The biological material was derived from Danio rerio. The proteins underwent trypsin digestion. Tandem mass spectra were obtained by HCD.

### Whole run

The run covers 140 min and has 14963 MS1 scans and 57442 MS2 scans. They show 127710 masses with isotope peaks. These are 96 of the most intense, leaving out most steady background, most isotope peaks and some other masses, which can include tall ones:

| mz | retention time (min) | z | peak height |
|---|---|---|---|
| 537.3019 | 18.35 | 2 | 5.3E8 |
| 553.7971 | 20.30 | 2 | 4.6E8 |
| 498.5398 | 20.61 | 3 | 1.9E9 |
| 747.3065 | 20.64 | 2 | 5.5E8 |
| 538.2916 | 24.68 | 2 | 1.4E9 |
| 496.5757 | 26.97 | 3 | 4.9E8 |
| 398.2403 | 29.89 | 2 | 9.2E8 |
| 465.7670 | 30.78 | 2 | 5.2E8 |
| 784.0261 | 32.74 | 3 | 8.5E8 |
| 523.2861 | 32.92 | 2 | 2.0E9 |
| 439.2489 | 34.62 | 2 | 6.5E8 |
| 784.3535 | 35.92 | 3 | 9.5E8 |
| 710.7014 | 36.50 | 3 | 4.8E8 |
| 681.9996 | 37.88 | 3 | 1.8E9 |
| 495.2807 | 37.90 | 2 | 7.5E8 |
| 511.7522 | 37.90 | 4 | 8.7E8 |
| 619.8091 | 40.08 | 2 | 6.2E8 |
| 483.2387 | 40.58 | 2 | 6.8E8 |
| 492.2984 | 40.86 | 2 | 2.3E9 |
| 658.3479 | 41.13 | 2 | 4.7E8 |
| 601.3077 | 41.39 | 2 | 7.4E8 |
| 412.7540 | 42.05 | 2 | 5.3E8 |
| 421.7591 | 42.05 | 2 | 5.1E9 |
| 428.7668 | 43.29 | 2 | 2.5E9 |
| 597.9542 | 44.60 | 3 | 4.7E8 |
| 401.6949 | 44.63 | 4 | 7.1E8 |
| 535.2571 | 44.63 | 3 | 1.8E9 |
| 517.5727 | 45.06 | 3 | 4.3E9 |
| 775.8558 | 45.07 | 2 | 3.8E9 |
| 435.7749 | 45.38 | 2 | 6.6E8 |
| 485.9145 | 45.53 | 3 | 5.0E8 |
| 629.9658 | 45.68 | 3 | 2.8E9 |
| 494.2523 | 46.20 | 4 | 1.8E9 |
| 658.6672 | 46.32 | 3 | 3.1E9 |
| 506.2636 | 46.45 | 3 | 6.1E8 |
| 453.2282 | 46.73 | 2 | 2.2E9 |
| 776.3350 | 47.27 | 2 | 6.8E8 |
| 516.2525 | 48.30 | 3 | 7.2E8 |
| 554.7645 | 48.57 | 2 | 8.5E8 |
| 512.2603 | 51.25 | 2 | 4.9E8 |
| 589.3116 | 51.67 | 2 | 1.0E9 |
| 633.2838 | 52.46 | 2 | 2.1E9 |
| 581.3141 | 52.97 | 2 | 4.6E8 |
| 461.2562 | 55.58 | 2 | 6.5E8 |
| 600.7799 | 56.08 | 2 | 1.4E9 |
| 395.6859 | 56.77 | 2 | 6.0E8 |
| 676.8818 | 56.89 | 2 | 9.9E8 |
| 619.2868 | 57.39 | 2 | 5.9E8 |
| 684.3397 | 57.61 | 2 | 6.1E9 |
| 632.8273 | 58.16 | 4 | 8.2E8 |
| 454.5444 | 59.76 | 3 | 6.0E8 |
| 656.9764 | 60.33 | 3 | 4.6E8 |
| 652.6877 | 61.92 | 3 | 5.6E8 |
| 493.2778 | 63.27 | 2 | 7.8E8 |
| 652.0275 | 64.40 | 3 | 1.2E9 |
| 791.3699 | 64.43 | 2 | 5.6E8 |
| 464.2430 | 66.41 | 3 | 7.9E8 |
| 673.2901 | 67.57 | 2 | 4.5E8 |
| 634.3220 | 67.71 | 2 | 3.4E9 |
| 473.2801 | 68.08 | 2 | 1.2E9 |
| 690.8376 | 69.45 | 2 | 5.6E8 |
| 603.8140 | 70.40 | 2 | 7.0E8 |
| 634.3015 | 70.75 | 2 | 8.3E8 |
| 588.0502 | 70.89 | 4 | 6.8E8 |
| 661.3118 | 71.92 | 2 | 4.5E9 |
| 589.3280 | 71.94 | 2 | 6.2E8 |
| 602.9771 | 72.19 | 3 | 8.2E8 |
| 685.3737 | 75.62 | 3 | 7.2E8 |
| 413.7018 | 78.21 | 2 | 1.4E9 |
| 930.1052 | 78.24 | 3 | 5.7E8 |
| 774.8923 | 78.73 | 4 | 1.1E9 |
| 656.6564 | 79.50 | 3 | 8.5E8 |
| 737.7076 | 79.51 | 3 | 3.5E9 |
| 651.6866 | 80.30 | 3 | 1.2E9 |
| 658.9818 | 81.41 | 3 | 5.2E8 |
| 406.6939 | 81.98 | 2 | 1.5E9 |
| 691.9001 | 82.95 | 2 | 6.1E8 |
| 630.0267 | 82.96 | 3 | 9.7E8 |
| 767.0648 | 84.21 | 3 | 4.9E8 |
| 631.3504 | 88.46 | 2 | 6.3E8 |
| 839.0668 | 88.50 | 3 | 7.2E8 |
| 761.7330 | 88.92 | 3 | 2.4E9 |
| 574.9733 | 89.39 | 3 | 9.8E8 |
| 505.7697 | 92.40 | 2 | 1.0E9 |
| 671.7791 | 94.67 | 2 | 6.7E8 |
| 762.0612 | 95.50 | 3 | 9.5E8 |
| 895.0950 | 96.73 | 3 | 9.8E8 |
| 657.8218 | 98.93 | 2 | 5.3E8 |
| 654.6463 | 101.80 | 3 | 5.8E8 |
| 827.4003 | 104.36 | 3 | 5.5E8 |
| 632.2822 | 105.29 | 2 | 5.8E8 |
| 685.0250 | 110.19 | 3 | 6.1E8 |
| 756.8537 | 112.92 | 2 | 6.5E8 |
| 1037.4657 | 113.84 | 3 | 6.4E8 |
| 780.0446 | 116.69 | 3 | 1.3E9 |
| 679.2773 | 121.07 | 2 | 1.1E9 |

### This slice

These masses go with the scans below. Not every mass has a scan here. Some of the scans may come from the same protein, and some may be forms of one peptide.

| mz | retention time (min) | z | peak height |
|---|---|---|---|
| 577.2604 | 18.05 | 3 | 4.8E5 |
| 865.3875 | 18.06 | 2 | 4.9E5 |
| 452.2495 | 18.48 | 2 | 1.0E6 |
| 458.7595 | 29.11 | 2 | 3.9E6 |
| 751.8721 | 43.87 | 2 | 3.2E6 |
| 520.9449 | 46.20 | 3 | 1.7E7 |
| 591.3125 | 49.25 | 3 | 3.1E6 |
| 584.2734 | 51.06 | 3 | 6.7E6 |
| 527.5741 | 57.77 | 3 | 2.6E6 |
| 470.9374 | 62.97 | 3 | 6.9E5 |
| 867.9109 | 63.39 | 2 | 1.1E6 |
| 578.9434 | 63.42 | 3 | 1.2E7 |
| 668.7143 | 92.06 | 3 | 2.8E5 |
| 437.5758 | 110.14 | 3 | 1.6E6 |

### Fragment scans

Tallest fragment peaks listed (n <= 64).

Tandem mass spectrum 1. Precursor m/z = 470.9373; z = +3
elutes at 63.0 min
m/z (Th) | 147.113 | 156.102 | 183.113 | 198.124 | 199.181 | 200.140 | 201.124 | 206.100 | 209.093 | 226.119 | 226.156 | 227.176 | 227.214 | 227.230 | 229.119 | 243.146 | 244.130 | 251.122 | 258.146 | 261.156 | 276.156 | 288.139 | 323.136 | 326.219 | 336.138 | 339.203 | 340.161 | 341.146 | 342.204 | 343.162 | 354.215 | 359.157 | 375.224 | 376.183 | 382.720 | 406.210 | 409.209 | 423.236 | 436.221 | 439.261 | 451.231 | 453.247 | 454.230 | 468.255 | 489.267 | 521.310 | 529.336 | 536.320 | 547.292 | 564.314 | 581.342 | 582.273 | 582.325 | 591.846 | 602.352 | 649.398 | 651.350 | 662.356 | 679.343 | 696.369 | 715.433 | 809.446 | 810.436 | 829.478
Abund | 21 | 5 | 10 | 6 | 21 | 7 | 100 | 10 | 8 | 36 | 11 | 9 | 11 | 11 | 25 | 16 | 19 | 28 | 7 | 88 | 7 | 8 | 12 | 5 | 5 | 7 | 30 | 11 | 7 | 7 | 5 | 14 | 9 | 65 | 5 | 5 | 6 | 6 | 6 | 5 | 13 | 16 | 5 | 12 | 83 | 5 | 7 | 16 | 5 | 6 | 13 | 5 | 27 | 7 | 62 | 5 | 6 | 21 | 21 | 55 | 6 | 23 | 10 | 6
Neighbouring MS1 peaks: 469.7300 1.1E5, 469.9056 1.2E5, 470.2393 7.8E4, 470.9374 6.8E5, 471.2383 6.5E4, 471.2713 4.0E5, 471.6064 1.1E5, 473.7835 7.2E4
Annotated peaks:
- y1, 147.113
- y2, 261.156
- y3, 376.183
- y4, 489.267
- y5, 602.352
- y6, 715.433
- y7, 829.478
- y10++, 591.846
- b2, 229.119
- b5, 582.325
- b6, 696.369
- b7, 809.446
- y2-H2O, 243.146
- y2-NH3, 244.130
- y3-NH3, 359.157
- b3-H2O, 339.203
- b5-H2O, 564.314
- b6-NH3, 679.343
- a2, 201.124
- int(PQ-CO), 198.124
- int(LL-CO), 199.181
- int(PQ), 226.119
- int(KP), 226.156
- int(LL), 227.176
- int(PQN), 340.161
- int(LID), 342.204
- int(IDN), 343.162
- int(KPQ), 354.215
- int(PQNL), 453.247
- int(KPQN), 468.255
Candidate sequences:
  DLKPQNLLIDNK (confidence 0.98)

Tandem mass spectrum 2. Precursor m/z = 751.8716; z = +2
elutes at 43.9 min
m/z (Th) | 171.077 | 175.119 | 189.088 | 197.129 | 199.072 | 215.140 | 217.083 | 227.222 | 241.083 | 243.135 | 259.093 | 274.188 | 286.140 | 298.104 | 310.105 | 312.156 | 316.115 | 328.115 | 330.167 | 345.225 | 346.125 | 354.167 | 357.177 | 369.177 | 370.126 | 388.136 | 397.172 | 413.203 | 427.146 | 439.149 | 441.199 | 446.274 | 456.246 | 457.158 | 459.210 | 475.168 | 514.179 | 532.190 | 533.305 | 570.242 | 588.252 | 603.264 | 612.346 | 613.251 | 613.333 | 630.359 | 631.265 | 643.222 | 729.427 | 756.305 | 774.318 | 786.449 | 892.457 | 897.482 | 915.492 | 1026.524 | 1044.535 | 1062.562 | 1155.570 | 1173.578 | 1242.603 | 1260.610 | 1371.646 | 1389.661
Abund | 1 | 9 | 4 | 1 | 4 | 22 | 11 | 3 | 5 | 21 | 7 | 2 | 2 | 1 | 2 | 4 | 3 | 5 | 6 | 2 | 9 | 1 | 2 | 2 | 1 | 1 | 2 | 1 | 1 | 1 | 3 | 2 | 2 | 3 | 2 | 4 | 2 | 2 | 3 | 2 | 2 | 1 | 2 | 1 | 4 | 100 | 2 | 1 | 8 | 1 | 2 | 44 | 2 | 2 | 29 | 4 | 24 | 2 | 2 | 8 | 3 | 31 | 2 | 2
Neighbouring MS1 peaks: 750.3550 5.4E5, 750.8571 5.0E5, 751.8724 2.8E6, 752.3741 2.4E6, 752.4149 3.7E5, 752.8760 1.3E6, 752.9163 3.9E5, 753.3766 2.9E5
Annotated peaks:
- y1, 175.119
- y2, 274.188
- y3, 345.225
- y4, 446.274
- y5, 533.305
- y6, 630.359
- y7, 729.427
- y8, 786.449
- y9, 915.492
- y10, 1044.535
- y11, 1173.578
- y12, 1260.610
- y13, 1389.661
- b2, 243.135
- b3, 330.167
- b4, 459.210
- b5, 588.252
- b7, 774.318
- y6-H2O, 612.346
- y6-NH3, 613.333
- y9-H2O, 897.482
- y10-H2O, 1026.524
- y11-H2O, 1155.570
- y12-H2O, 1242.603
- y13-H2O, 1371.646
- b3-H2O, 312.156
- b4-H2O, 441.199
- b5-H2O, 570.242
- b7-H2O, 756.305
- a2, 215.140
- int(ST-H2O), 171.077
- int(ST), 189.088
- int(VP), 197.129
- int(ES-H2O), 199.072
- int(ES), 217.083
- int(EE-H2O), 241.083
- int(EE), 259.093
- int(EGV), 286.140
- int(EEG-H2O), 298.104
- int(EEG), 316.115
- int(ESE-H2O), 328.115
- int(ESE), 346.125
- int(PSTA), 357.177
- int(EEE-H2O), 370.126
- int(EEE), 388.136
- int(PSTAV), 456.246
- int(ESEE), 475.168
Candidate sequences:
  LESEEEGVPSTAVR (confidence 0.99)

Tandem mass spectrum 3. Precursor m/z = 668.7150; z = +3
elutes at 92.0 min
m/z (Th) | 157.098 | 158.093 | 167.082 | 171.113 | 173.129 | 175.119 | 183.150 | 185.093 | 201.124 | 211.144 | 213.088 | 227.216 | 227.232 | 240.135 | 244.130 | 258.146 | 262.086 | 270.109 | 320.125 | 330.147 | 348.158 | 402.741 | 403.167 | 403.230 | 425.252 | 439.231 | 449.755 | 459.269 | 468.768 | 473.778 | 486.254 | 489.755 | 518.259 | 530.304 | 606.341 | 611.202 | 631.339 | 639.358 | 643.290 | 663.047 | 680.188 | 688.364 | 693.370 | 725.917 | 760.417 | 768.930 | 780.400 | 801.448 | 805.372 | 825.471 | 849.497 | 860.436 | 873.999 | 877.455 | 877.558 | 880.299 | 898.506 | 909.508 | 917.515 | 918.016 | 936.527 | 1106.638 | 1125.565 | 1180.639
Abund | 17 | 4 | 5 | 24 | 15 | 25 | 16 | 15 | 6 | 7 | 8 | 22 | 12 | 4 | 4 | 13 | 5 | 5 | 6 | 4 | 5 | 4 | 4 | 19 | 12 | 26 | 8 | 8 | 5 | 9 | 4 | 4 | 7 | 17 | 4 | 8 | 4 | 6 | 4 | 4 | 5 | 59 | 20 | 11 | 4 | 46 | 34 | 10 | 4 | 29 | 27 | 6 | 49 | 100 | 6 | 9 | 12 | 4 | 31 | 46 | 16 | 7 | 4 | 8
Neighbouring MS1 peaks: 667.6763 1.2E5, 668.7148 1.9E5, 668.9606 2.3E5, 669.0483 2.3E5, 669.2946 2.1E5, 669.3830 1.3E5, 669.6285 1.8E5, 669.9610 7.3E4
Annotated peaks:
- y1, 175.119
- y3, 403.230
- y4, 518.259
- y5, 631.339
- y6, 688.364
- y7, 801.448
- y8, 898.506
- y8++, 449.755
- y11, 1180.639
- y14++, 768.930
- y15++, 825.471
- y16++, 873.999
- y17++, 917.515
- b2, 171.113
- b3, 258.146
- b11, 1106.638
- y1-NH3, 158.093
- y14-NH3++, 760.417
- b3-H2O, 240.135
- int(SP-CO), 157.098
- int(SP-H2O), 167.082
- int(IS-CO), 173.129
- int(PL-CO), 183.150
- int(SP), 185.093
- int(IS), 201.124
- int(PL), 211.144
- y17++ iso1, 918.016
Candidate sequences:
  GISPLSLRPANPLGIDIDR (confidence 0.99)

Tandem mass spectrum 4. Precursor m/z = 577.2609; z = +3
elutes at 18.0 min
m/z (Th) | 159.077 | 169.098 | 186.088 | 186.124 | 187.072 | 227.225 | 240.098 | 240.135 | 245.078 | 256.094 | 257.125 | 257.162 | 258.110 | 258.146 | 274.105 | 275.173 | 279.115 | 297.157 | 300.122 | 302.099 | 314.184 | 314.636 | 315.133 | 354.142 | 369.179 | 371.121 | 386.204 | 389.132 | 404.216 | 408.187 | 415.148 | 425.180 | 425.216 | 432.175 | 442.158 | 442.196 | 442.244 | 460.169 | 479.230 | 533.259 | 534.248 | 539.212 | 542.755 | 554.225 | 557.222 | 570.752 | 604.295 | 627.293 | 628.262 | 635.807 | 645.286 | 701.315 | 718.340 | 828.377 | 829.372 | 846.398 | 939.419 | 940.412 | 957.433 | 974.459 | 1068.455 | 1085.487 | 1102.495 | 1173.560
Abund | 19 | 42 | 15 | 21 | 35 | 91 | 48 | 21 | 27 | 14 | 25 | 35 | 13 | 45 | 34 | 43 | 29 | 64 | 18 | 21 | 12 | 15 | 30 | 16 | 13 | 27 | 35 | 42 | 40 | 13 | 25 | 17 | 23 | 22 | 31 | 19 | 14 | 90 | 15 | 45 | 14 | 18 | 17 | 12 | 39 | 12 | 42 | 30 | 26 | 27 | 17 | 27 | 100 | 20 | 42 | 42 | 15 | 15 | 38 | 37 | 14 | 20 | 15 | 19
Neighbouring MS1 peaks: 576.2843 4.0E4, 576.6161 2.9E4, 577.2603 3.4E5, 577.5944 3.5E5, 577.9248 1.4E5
Annotated peaks:
- y2, 275.173
- y3, 404.216
- y4, 533.259
- y5, 604.295
- y6, 718.340
- y7, 846.398
- y8, 974.459
- y10, 1173.560
- y11++, 635.807
- b3, 274.105
- b4, 389.132
- b5, 460.169
- b6, 557.222
- b7, 628.262
- y2-H2O, 257.162
- y2-NH3, 258.146
- y3-H2O, 386.204
- y6-NH3, 701.315
- y7-NH3, 829.372
- y8-NH3, 957.433
- y9-NH3, 1085.487
- y9-H2O++, 542.755
- y11-NH3++, 627.293
- b3-H2O, 256.094
- b4-H2O, 371.121
- b5-H2O, 442.158
- b6-H2O, 539.212
- a5, 432.175
- int(GE-CO), 159.077
- int(AP), 169.098
- int(NA), 186.088
- int(GE), 187.072
- int(EQ-H2O), 240.098
- int(APA), 240.135
- int(ED), 245.078
- int(QQ), 257.125
- int(EQ), 258.110
- int(PAQ), 297.157
- int(GED), 302.099
- int(NAE), 315.133
- int(PAQQ), 425.216
Candidate sequences:
  SGEDAPAQQQNAEEQK (confidence 0.99)

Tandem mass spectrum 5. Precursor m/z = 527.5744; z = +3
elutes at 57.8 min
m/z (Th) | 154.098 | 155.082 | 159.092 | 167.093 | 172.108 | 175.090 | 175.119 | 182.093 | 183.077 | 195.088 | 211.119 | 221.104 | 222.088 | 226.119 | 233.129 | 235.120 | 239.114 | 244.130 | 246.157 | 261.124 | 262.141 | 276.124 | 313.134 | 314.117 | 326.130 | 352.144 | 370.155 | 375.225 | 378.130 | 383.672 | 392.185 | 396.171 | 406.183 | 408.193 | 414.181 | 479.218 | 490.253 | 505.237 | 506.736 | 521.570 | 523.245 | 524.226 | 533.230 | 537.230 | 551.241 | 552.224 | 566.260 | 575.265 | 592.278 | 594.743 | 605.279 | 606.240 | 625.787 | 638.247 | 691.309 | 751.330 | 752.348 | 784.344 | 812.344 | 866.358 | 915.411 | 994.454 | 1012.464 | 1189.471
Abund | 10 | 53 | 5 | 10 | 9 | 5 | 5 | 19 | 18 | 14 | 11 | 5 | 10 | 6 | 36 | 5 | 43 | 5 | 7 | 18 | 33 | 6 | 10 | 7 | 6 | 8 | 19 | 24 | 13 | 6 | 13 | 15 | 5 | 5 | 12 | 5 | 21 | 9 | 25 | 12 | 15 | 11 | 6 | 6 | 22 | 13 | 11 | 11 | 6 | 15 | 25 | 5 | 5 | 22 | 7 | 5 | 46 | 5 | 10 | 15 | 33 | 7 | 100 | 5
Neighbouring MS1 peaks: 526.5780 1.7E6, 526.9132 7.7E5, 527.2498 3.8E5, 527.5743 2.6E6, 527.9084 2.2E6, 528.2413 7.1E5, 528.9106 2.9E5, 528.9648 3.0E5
Annotated peaks:
- y2, 262.141
- y3, 375.225
- y4, 490.253
- y5, 605.279
- y6, 752.348
- y7, 915.411
- y8, 1012.464
- y8++, 506.736
- y9++, 575.265
- y10++, 625.787
- y11++, 691.309
- y2-H2O, 244.130
- y8-H2O, 994.454
- y9-H2O++, 566.260
- b2-H2O, 182.093
- b2-NH3, 183.077
- b3-H2O, 313.134
- b3-NH3, 314.117
- b4-H2O, 414.181
- b5-H2O, 551.241
- b5-NH3, 552.224
- b5-H2O++, 276.124
- b7-NH3, 812.344
- b7-H2O++, 406.183
- b9-H2O++, 537.230
- b10-NH3, 1189.471
- b10-H2O++, 594.743
- a2, 172.108
- parent-H2O+++, 521.570
- int(TH-CO), 211.119
- int(TH-H2O), 221.104
- int(PY-CO), 233.129
- int(HP), 235.120
- int(TH), 239.114
- int(PY), 261.124
- int(MTH-H2O), 352.144
- int(MTH), 370.155
- int(FDD), 378.130
- int(PYF), 408.193
- int(PYFDD), 638.247
- int(PYFDDL), 751.330
Candidate sequences:
  QAMTHPYFDDLDK (confidence 0.99)

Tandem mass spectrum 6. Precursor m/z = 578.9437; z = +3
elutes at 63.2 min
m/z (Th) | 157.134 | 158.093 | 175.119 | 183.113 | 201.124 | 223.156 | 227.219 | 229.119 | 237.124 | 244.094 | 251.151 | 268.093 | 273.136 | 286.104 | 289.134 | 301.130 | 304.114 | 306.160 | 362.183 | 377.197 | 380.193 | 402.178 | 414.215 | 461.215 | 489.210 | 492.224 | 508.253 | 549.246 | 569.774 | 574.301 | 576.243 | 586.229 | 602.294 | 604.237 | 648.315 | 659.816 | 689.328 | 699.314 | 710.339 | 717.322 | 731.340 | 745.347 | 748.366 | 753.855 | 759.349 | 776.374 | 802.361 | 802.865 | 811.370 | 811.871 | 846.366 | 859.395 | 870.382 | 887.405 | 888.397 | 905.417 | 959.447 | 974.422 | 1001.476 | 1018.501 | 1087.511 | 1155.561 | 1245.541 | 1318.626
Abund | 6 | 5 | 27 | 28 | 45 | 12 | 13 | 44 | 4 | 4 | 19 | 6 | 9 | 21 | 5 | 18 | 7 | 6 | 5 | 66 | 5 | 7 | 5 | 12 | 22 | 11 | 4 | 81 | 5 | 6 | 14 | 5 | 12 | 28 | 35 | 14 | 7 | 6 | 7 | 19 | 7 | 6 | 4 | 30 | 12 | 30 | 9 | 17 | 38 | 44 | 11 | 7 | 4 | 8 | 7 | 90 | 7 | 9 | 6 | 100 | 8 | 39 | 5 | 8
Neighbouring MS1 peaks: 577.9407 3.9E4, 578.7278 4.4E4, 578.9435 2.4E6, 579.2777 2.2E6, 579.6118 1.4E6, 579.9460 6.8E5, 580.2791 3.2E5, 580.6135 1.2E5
Annotated peaks:
- y1, 175.119
- y2, 306.160
- y3, 377.197
- y4, 492.224
- y5, 549.246
- y6, 648.315
- y7, 776.374
- y8, 905.417
- y9, 1018.501
- y10, 1155.561
- y11, 1318.626
- y11++, 659.816
- y12++, 710.339
- y13++, 753.855
- y14++, 811.370
- b2, 229.119
- b6, 717.322
- b8, 959.447
- b9, 1087.511
- y1-NH3, 158.093
- y2-NH3, 289.134
- y7-NH3, 759.349
- y8-H2O, 887.405
- y8-NH3, 888.397
- y9-NH3, 1001.476
- y10-NH3++, 569.774
- y13-NH3++, 745.347
- y14-H2O++, 802.361
- b6-H2O, 699.314
- a2, 201.124
- a6, 689.328
- int(HL-CO), 223.156
- int(GDA), 244.094
- int(HL), 251.151
- int(YH-CO), 273.136
- int(DST-H2O), 286.104
- int(YH), 301.130
- int(DST), 304.114
- int(HLE-H2O), 362.183
- int(HLE), 380.193
- int(TYH), 402.178
- int(YHL), 414.215
- int(STYH), 489.210
- int(HLEQ), 508.253
- y14++ iso1, 811.871
Candidate sequences:
  IDSTYHLEQVGDAMR (confidence 0.99)

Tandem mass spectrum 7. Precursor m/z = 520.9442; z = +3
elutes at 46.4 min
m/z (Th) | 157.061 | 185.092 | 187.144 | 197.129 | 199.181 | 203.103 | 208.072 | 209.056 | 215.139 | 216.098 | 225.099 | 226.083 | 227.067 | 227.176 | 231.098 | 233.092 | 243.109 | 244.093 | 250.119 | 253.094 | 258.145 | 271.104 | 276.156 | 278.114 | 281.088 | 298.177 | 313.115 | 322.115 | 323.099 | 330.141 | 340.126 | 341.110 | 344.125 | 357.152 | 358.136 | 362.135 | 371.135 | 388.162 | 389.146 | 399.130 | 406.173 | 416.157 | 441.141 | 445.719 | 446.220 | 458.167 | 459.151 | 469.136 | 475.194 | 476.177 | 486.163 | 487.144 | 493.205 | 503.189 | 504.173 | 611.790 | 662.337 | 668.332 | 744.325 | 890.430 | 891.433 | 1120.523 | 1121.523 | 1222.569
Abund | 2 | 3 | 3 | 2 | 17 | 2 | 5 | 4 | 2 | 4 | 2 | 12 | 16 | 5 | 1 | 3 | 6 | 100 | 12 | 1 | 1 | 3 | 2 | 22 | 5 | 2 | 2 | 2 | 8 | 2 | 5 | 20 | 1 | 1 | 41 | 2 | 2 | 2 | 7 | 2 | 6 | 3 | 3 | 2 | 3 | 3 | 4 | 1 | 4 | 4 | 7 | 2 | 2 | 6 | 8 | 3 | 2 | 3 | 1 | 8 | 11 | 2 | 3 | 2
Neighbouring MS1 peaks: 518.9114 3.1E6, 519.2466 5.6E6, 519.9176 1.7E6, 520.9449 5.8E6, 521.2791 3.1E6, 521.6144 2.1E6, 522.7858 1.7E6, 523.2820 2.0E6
Annotated peaks:
- y2, 276.156
- y3++, 203.103
- y5, 662.337
- y7, 890.430
- y7++, 445.719
- y9, 1120.523
- b2, 227.176
- y2-H2O, 258.145
- a2, 199.181
Candidate sequences:
  IILTTEPMKEEEK (confidence 0.90)

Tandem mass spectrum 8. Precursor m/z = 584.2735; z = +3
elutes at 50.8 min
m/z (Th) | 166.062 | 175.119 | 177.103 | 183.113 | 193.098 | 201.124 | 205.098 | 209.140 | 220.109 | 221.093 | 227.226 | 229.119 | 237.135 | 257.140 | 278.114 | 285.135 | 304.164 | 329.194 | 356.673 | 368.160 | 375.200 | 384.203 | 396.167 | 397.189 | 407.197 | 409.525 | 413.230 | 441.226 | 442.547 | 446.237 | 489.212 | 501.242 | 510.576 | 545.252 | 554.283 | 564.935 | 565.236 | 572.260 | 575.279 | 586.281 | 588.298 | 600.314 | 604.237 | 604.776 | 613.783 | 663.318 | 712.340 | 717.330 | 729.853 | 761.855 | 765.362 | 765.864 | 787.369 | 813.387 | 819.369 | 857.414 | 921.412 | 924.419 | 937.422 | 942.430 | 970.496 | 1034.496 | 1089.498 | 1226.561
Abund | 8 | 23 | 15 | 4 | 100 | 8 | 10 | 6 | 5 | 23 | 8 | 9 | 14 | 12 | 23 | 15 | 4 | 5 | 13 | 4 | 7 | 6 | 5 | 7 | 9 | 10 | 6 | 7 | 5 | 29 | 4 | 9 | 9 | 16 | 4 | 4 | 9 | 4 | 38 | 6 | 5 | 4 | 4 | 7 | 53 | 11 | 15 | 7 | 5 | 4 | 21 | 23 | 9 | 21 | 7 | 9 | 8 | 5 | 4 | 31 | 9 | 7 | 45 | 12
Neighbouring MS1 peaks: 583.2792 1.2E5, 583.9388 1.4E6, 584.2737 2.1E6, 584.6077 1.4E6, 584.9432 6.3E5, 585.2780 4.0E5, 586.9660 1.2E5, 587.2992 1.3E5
Annotated peaks:
- y1, 175.119
- y2, 304.164
- y3, 375.200
- y4, 446.237
- y5, 575.279
- y6, 712.340
- y6++, 356.673
- y7, 813.387
- y7++, 407.197
- y8, 942.430
- y9, 1089.498
- y9++, 545.252
- y10, 1226.561
- y10++, 613.783
- y11++, 663.318
- y13++, 765.362
- y13+++, 510.576
- y14+++, 564.935
- b2, 221.093
- b3, 278.114
- b8, 937.422
- y8-H2O, 924.419
- y10-H2O++, 604.776
- a2, 193.098
- int(GF-CO), 177.103
- int(GF), 205.098
- int(VH-CO), 209.140
- int(VH), 237.135
- int(HF-CO), 257.140
- int(HF), 285.135
- int(YGF), 368.160
- int(FVH), 384.203
- int(GFVH), 441.226
- y13++ iso1, 765.864
Candidate sequences:
  GYGFVHFETHEAAER as its M+1 isotope (confidence 0.90)
  IDSTYHLEQVGDAM[Oxidation]R (confidence 0.05)

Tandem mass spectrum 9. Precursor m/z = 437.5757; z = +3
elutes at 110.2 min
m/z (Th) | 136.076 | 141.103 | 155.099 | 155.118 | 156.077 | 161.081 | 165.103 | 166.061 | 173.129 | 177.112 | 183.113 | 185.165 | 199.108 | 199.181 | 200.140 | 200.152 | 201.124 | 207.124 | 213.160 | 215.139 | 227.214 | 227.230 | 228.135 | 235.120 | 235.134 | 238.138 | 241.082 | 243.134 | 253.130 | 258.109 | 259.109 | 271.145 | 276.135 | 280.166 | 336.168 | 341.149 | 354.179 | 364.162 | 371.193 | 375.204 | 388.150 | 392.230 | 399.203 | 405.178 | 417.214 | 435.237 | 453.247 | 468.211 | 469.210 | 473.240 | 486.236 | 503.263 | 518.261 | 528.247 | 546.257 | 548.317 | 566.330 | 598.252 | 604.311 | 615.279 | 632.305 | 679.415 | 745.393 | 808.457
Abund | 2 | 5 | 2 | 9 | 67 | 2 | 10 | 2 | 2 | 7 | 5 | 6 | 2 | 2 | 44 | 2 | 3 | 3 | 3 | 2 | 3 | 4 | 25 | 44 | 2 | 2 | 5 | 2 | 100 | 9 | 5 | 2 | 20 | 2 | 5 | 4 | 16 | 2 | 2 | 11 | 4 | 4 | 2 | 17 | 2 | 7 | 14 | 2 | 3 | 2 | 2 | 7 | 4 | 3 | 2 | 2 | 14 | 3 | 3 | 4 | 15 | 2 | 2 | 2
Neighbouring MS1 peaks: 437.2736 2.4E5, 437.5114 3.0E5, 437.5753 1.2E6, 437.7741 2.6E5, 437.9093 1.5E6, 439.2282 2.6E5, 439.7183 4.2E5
Annotated peaks: nothing assigned
Candidate sequences: unknown

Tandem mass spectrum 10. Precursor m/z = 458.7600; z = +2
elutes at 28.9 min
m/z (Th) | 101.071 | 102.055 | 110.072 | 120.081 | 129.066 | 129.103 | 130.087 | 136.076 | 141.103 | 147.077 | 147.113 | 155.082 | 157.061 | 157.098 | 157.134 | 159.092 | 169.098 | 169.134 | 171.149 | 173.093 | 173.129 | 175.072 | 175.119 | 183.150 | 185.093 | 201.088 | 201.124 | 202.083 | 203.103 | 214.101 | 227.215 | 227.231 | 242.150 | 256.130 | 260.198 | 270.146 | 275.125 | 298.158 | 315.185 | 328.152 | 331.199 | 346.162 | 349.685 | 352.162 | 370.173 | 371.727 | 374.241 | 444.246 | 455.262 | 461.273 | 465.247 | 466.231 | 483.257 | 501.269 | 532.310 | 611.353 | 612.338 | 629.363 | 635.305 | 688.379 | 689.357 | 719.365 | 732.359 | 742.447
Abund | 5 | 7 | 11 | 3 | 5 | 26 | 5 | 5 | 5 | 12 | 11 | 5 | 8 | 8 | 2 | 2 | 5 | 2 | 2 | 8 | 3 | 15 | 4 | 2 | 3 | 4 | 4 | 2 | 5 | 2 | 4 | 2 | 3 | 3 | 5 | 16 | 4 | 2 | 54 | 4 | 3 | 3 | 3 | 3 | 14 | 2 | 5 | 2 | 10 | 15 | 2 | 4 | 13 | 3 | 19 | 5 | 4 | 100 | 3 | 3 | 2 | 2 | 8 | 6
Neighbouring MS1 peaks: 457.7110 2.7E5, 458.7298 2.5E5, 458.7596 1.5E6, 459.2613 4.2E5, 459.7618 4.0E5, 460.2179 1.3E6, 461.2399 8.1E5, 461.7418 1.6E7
Annotated peaks:
- y1, 147.113
- y2, 260.198
- y3, 374.241
- y4, 461.273
- y5, 532.310
- y6, 629.363
- y6++, 315.185
- y7, 742.447
- y7++, 371.727
- b2, 175.072
- y1-H2O, 129.103
- y1-NH3, 130.087
- y4-NH3, 444.246
- y6-H2O, 611.353
- y6-NH3, 612.338
- b2-H2O, 157.061
- b3-H2O, 270.146
- a2, 147.077
- int(PA-CO), 141.103
- int(PA), 169.098
- int(SL-CO), 173.129
- int(SL), 201.124
- int(SN), 202.083
- int(PAS), 256.130
- int(PASN), 370.173
- int(PASNL), 483.257
Candidate sequences:
  SSLPASNLK (confidence 0.99)

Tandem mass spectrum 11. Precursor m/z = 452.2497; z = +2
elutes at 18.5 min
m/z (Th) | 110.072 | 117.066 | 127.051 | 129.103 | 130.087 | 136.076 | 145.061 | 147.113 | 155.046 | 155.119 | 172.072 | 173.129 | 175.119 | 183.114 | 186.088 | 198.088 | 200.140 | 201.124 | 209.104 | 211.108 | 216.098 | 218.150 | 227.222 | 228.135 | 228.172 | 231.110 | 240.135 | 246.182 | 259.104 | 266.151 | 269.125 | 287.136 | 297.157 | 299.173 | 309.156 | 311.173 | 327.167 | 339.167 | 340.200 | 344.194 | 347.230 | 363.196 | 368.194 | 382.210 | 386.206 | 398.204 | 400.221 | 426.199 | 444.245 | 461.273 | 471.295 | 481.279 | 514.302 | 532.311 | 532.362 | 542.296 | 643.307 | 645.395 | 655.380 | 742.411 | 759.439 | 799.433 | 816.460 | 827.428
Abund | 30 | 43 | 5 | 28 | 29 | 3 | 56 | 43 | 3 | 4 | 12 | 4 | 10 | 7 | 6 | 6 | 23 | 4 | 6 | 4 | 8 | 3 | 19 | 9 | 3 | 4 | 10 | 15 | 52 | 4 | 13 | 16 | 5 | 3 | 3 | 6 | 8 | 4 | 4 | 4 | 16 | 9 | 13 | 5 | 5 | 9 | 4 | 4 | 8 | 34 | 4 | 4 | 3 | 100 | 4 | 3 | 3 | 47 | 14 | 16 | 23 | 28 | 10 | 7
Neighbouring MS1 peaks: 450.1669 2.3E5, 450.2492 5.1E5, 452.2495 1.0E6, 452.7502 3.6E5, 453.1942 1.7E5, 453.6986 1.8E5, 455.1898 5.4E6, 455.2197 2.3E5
Annotated peaks:
- y1, 147.113
- y2, 246.182
- y3, 347.230
- y4, 461.273
- y5, 532.311
- y6, 645.395
- y7, 759.439
- y8, 816.460
- b2, 145.061
- b3, 259.104
- y1-H2O, 129.103
- y1-NH3, 130.087
- y2-H2O, 228.172
- y4-NH3, 444.245
- y5-H2O, 514.302
- y7-NH3, 742.411
- y8-NH3, 799.433
- y8-NH3++, 400.221
- b2-H2O, 127.051
- b5-NH3, 426.199
- a2, 117.066
- a3, 231.110
- int(GN), 172.072
- int(TV-CO), 173.129
- int(TV-H2O), 183.114
- int(AN), 186.088
- int(NT-H2O), 198.088
- int(NL-CO), 200.140
- int(TV), 201.124
- int(NT), 216.098
- int(NL), 228.135
- int(ANT-H2O), 269.125
- int(ANT), 287.136
- int(NLA), 299.173
- int(ANTV), 386.206
Candidate sequences:
  SGNLANTVK (confidence 0.99)

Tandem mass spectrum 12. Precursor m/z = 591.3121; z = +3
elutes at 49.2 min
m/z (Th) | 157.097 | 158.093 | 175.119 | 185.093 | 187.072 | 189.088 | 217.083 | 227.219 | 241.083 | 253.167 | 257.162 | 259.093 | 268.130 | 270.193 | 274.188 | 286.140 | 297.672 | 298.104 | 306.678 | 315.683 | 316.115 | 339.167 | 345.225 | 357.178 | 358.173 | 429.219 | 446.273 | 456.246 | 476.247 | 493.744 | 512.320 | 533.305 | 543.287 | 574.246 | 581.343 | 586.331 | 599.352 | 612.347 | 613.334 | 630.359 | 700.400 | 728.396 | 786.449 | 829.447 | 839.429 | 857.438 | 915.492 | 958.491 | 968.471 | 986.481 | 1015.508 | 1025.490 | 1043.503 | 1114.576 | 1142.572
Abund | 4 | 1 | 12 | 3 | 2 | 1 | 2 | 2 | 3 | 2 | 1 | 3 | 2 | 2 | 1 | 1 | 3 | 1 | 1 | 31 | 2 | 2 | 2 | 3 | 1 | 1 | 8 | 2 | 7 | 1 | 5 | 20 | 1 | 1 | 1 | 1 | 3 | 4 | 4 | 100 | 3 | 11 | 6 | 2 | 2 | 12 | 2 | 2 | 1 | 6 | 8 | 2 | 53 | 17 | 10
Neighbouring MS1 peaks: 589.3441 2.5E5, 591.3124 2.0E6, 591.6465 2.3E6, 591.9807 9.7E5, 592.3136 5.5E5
Compared with scan 2, this peptide measures about 269.19 Da heavier. Recurring here: scan 2's y1, y2, y3, y4, y5, y6, y8 and y9. Shifted by that mass: scan 2's b2 to 512.320 (b4 here), b3 to 599.352 (b5 here), b4 to 728.396 (b6 here), b5 to 857.438 (b7 here), b7 to 1043.503 (b9 here).
Annotated peaks:
- y1, 175.119
- y2, 274.188
- y3, 345.225
- y4, 446.273
- y5, 533.305
- y6, 630.359
- y6++, 315.683
- y8, 786.449
- y9, 915.492
- b2, 270.193
- b4, 512.320
- b5, 599.352
- b6, 728.396
- b7, 857.438
- b7++, 429.219
- b8, 986.481
- b8++, 493.744
- b9, 1043.503
- b10, 1142.572
- y1-NH3, 158.093
- y2-NH3, 257.162
- y6-H2O, 612.347
- y6-NH3, 613.334
- y6-H2O++, 306.678
- b2-NH3, 253.167
- b5-H2O, 581.343
- b7-H2O, 839.429
- b8-H2O, 968.471
- b9-H2O, 1025.490
- a6, 700.400
- a7, 829.447
- a8, 958.491
- a9, 1015.508
- a10, 1114.576
- int(GV), 157.097
- int(PS), 185.093
- int(EG), 187.072
- int(ST), 189.088
- int(ES), 217.083
- int(EE-H2O), 241.083
- int(EE), 259.093
- int(EGV-H2O), 268.130
- int(EGV), 286.140
- int(EEG-H2O), 298.104
- int(EEG), 316.115
- int(PSTA), 357.178
- int(PSTAV), 456.246
Candidate sequences:
  IRLESEEEGVPSTAVR (confidence 0.99)

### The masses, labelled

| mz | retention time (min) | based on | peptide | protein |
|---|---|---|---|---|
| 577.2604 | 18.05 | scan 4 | SGEDAPAQQQNAEEQK | vat1 |
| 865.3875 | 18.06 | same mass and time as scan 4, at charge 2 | SGEDAPAQQQNAEEQK | vat1 |
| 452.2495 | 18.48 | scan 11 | SGNLANTVK | cdk1 |
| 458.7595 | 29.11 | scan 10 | SSLPASNLK | cdk1 |
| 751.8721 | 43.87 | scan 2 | LESEEEGVPSTAVR | cdk1 |
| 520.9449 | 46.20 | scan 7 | IILTTEPMKEEEK | vat1 |
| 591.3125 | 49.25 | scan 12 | IRLESEEEGVPSTAVR | cdk1 |
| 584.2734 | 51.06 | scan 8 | GYGFVHFETHEAAER as its M+1 isotope | pabpc1a |
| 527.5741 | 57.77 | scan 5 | QAMTHPYFDDLDK | cdk1 |
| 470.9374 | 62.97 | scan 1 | DLKPQNLLIDNK | cdk1 |
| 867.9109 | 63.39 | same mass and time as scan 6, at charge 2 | IDSTYHLEQVGDAMR | vat1 |
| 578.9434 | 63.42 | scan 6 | IDSTYHLEQVGDAMR | vat1 |
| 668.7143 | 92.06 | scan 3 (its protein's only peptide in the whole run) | GISPLSLRPANPLGIDIDR | exoc2 (rests on one peptide) |
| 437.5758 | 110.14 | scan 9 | unknown | - |

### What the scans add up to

- Scans 1, 2, 5, 10, 11 and 12: 6 peptides of Cyclin-dependent kinase 1 (cdk1, Q7T3L7). These scans cover residues 35-50, 128-139, 246-254 and 280-301 of its 302 residues.
- Scans 4, 6 and 7: 3 peptides of Synaptic vesicle membrane protein VAT-1 homolog (vat1, Q8JFV8). These scans cover residues 2-17, 380-394 and 405-417 of its 484 residues.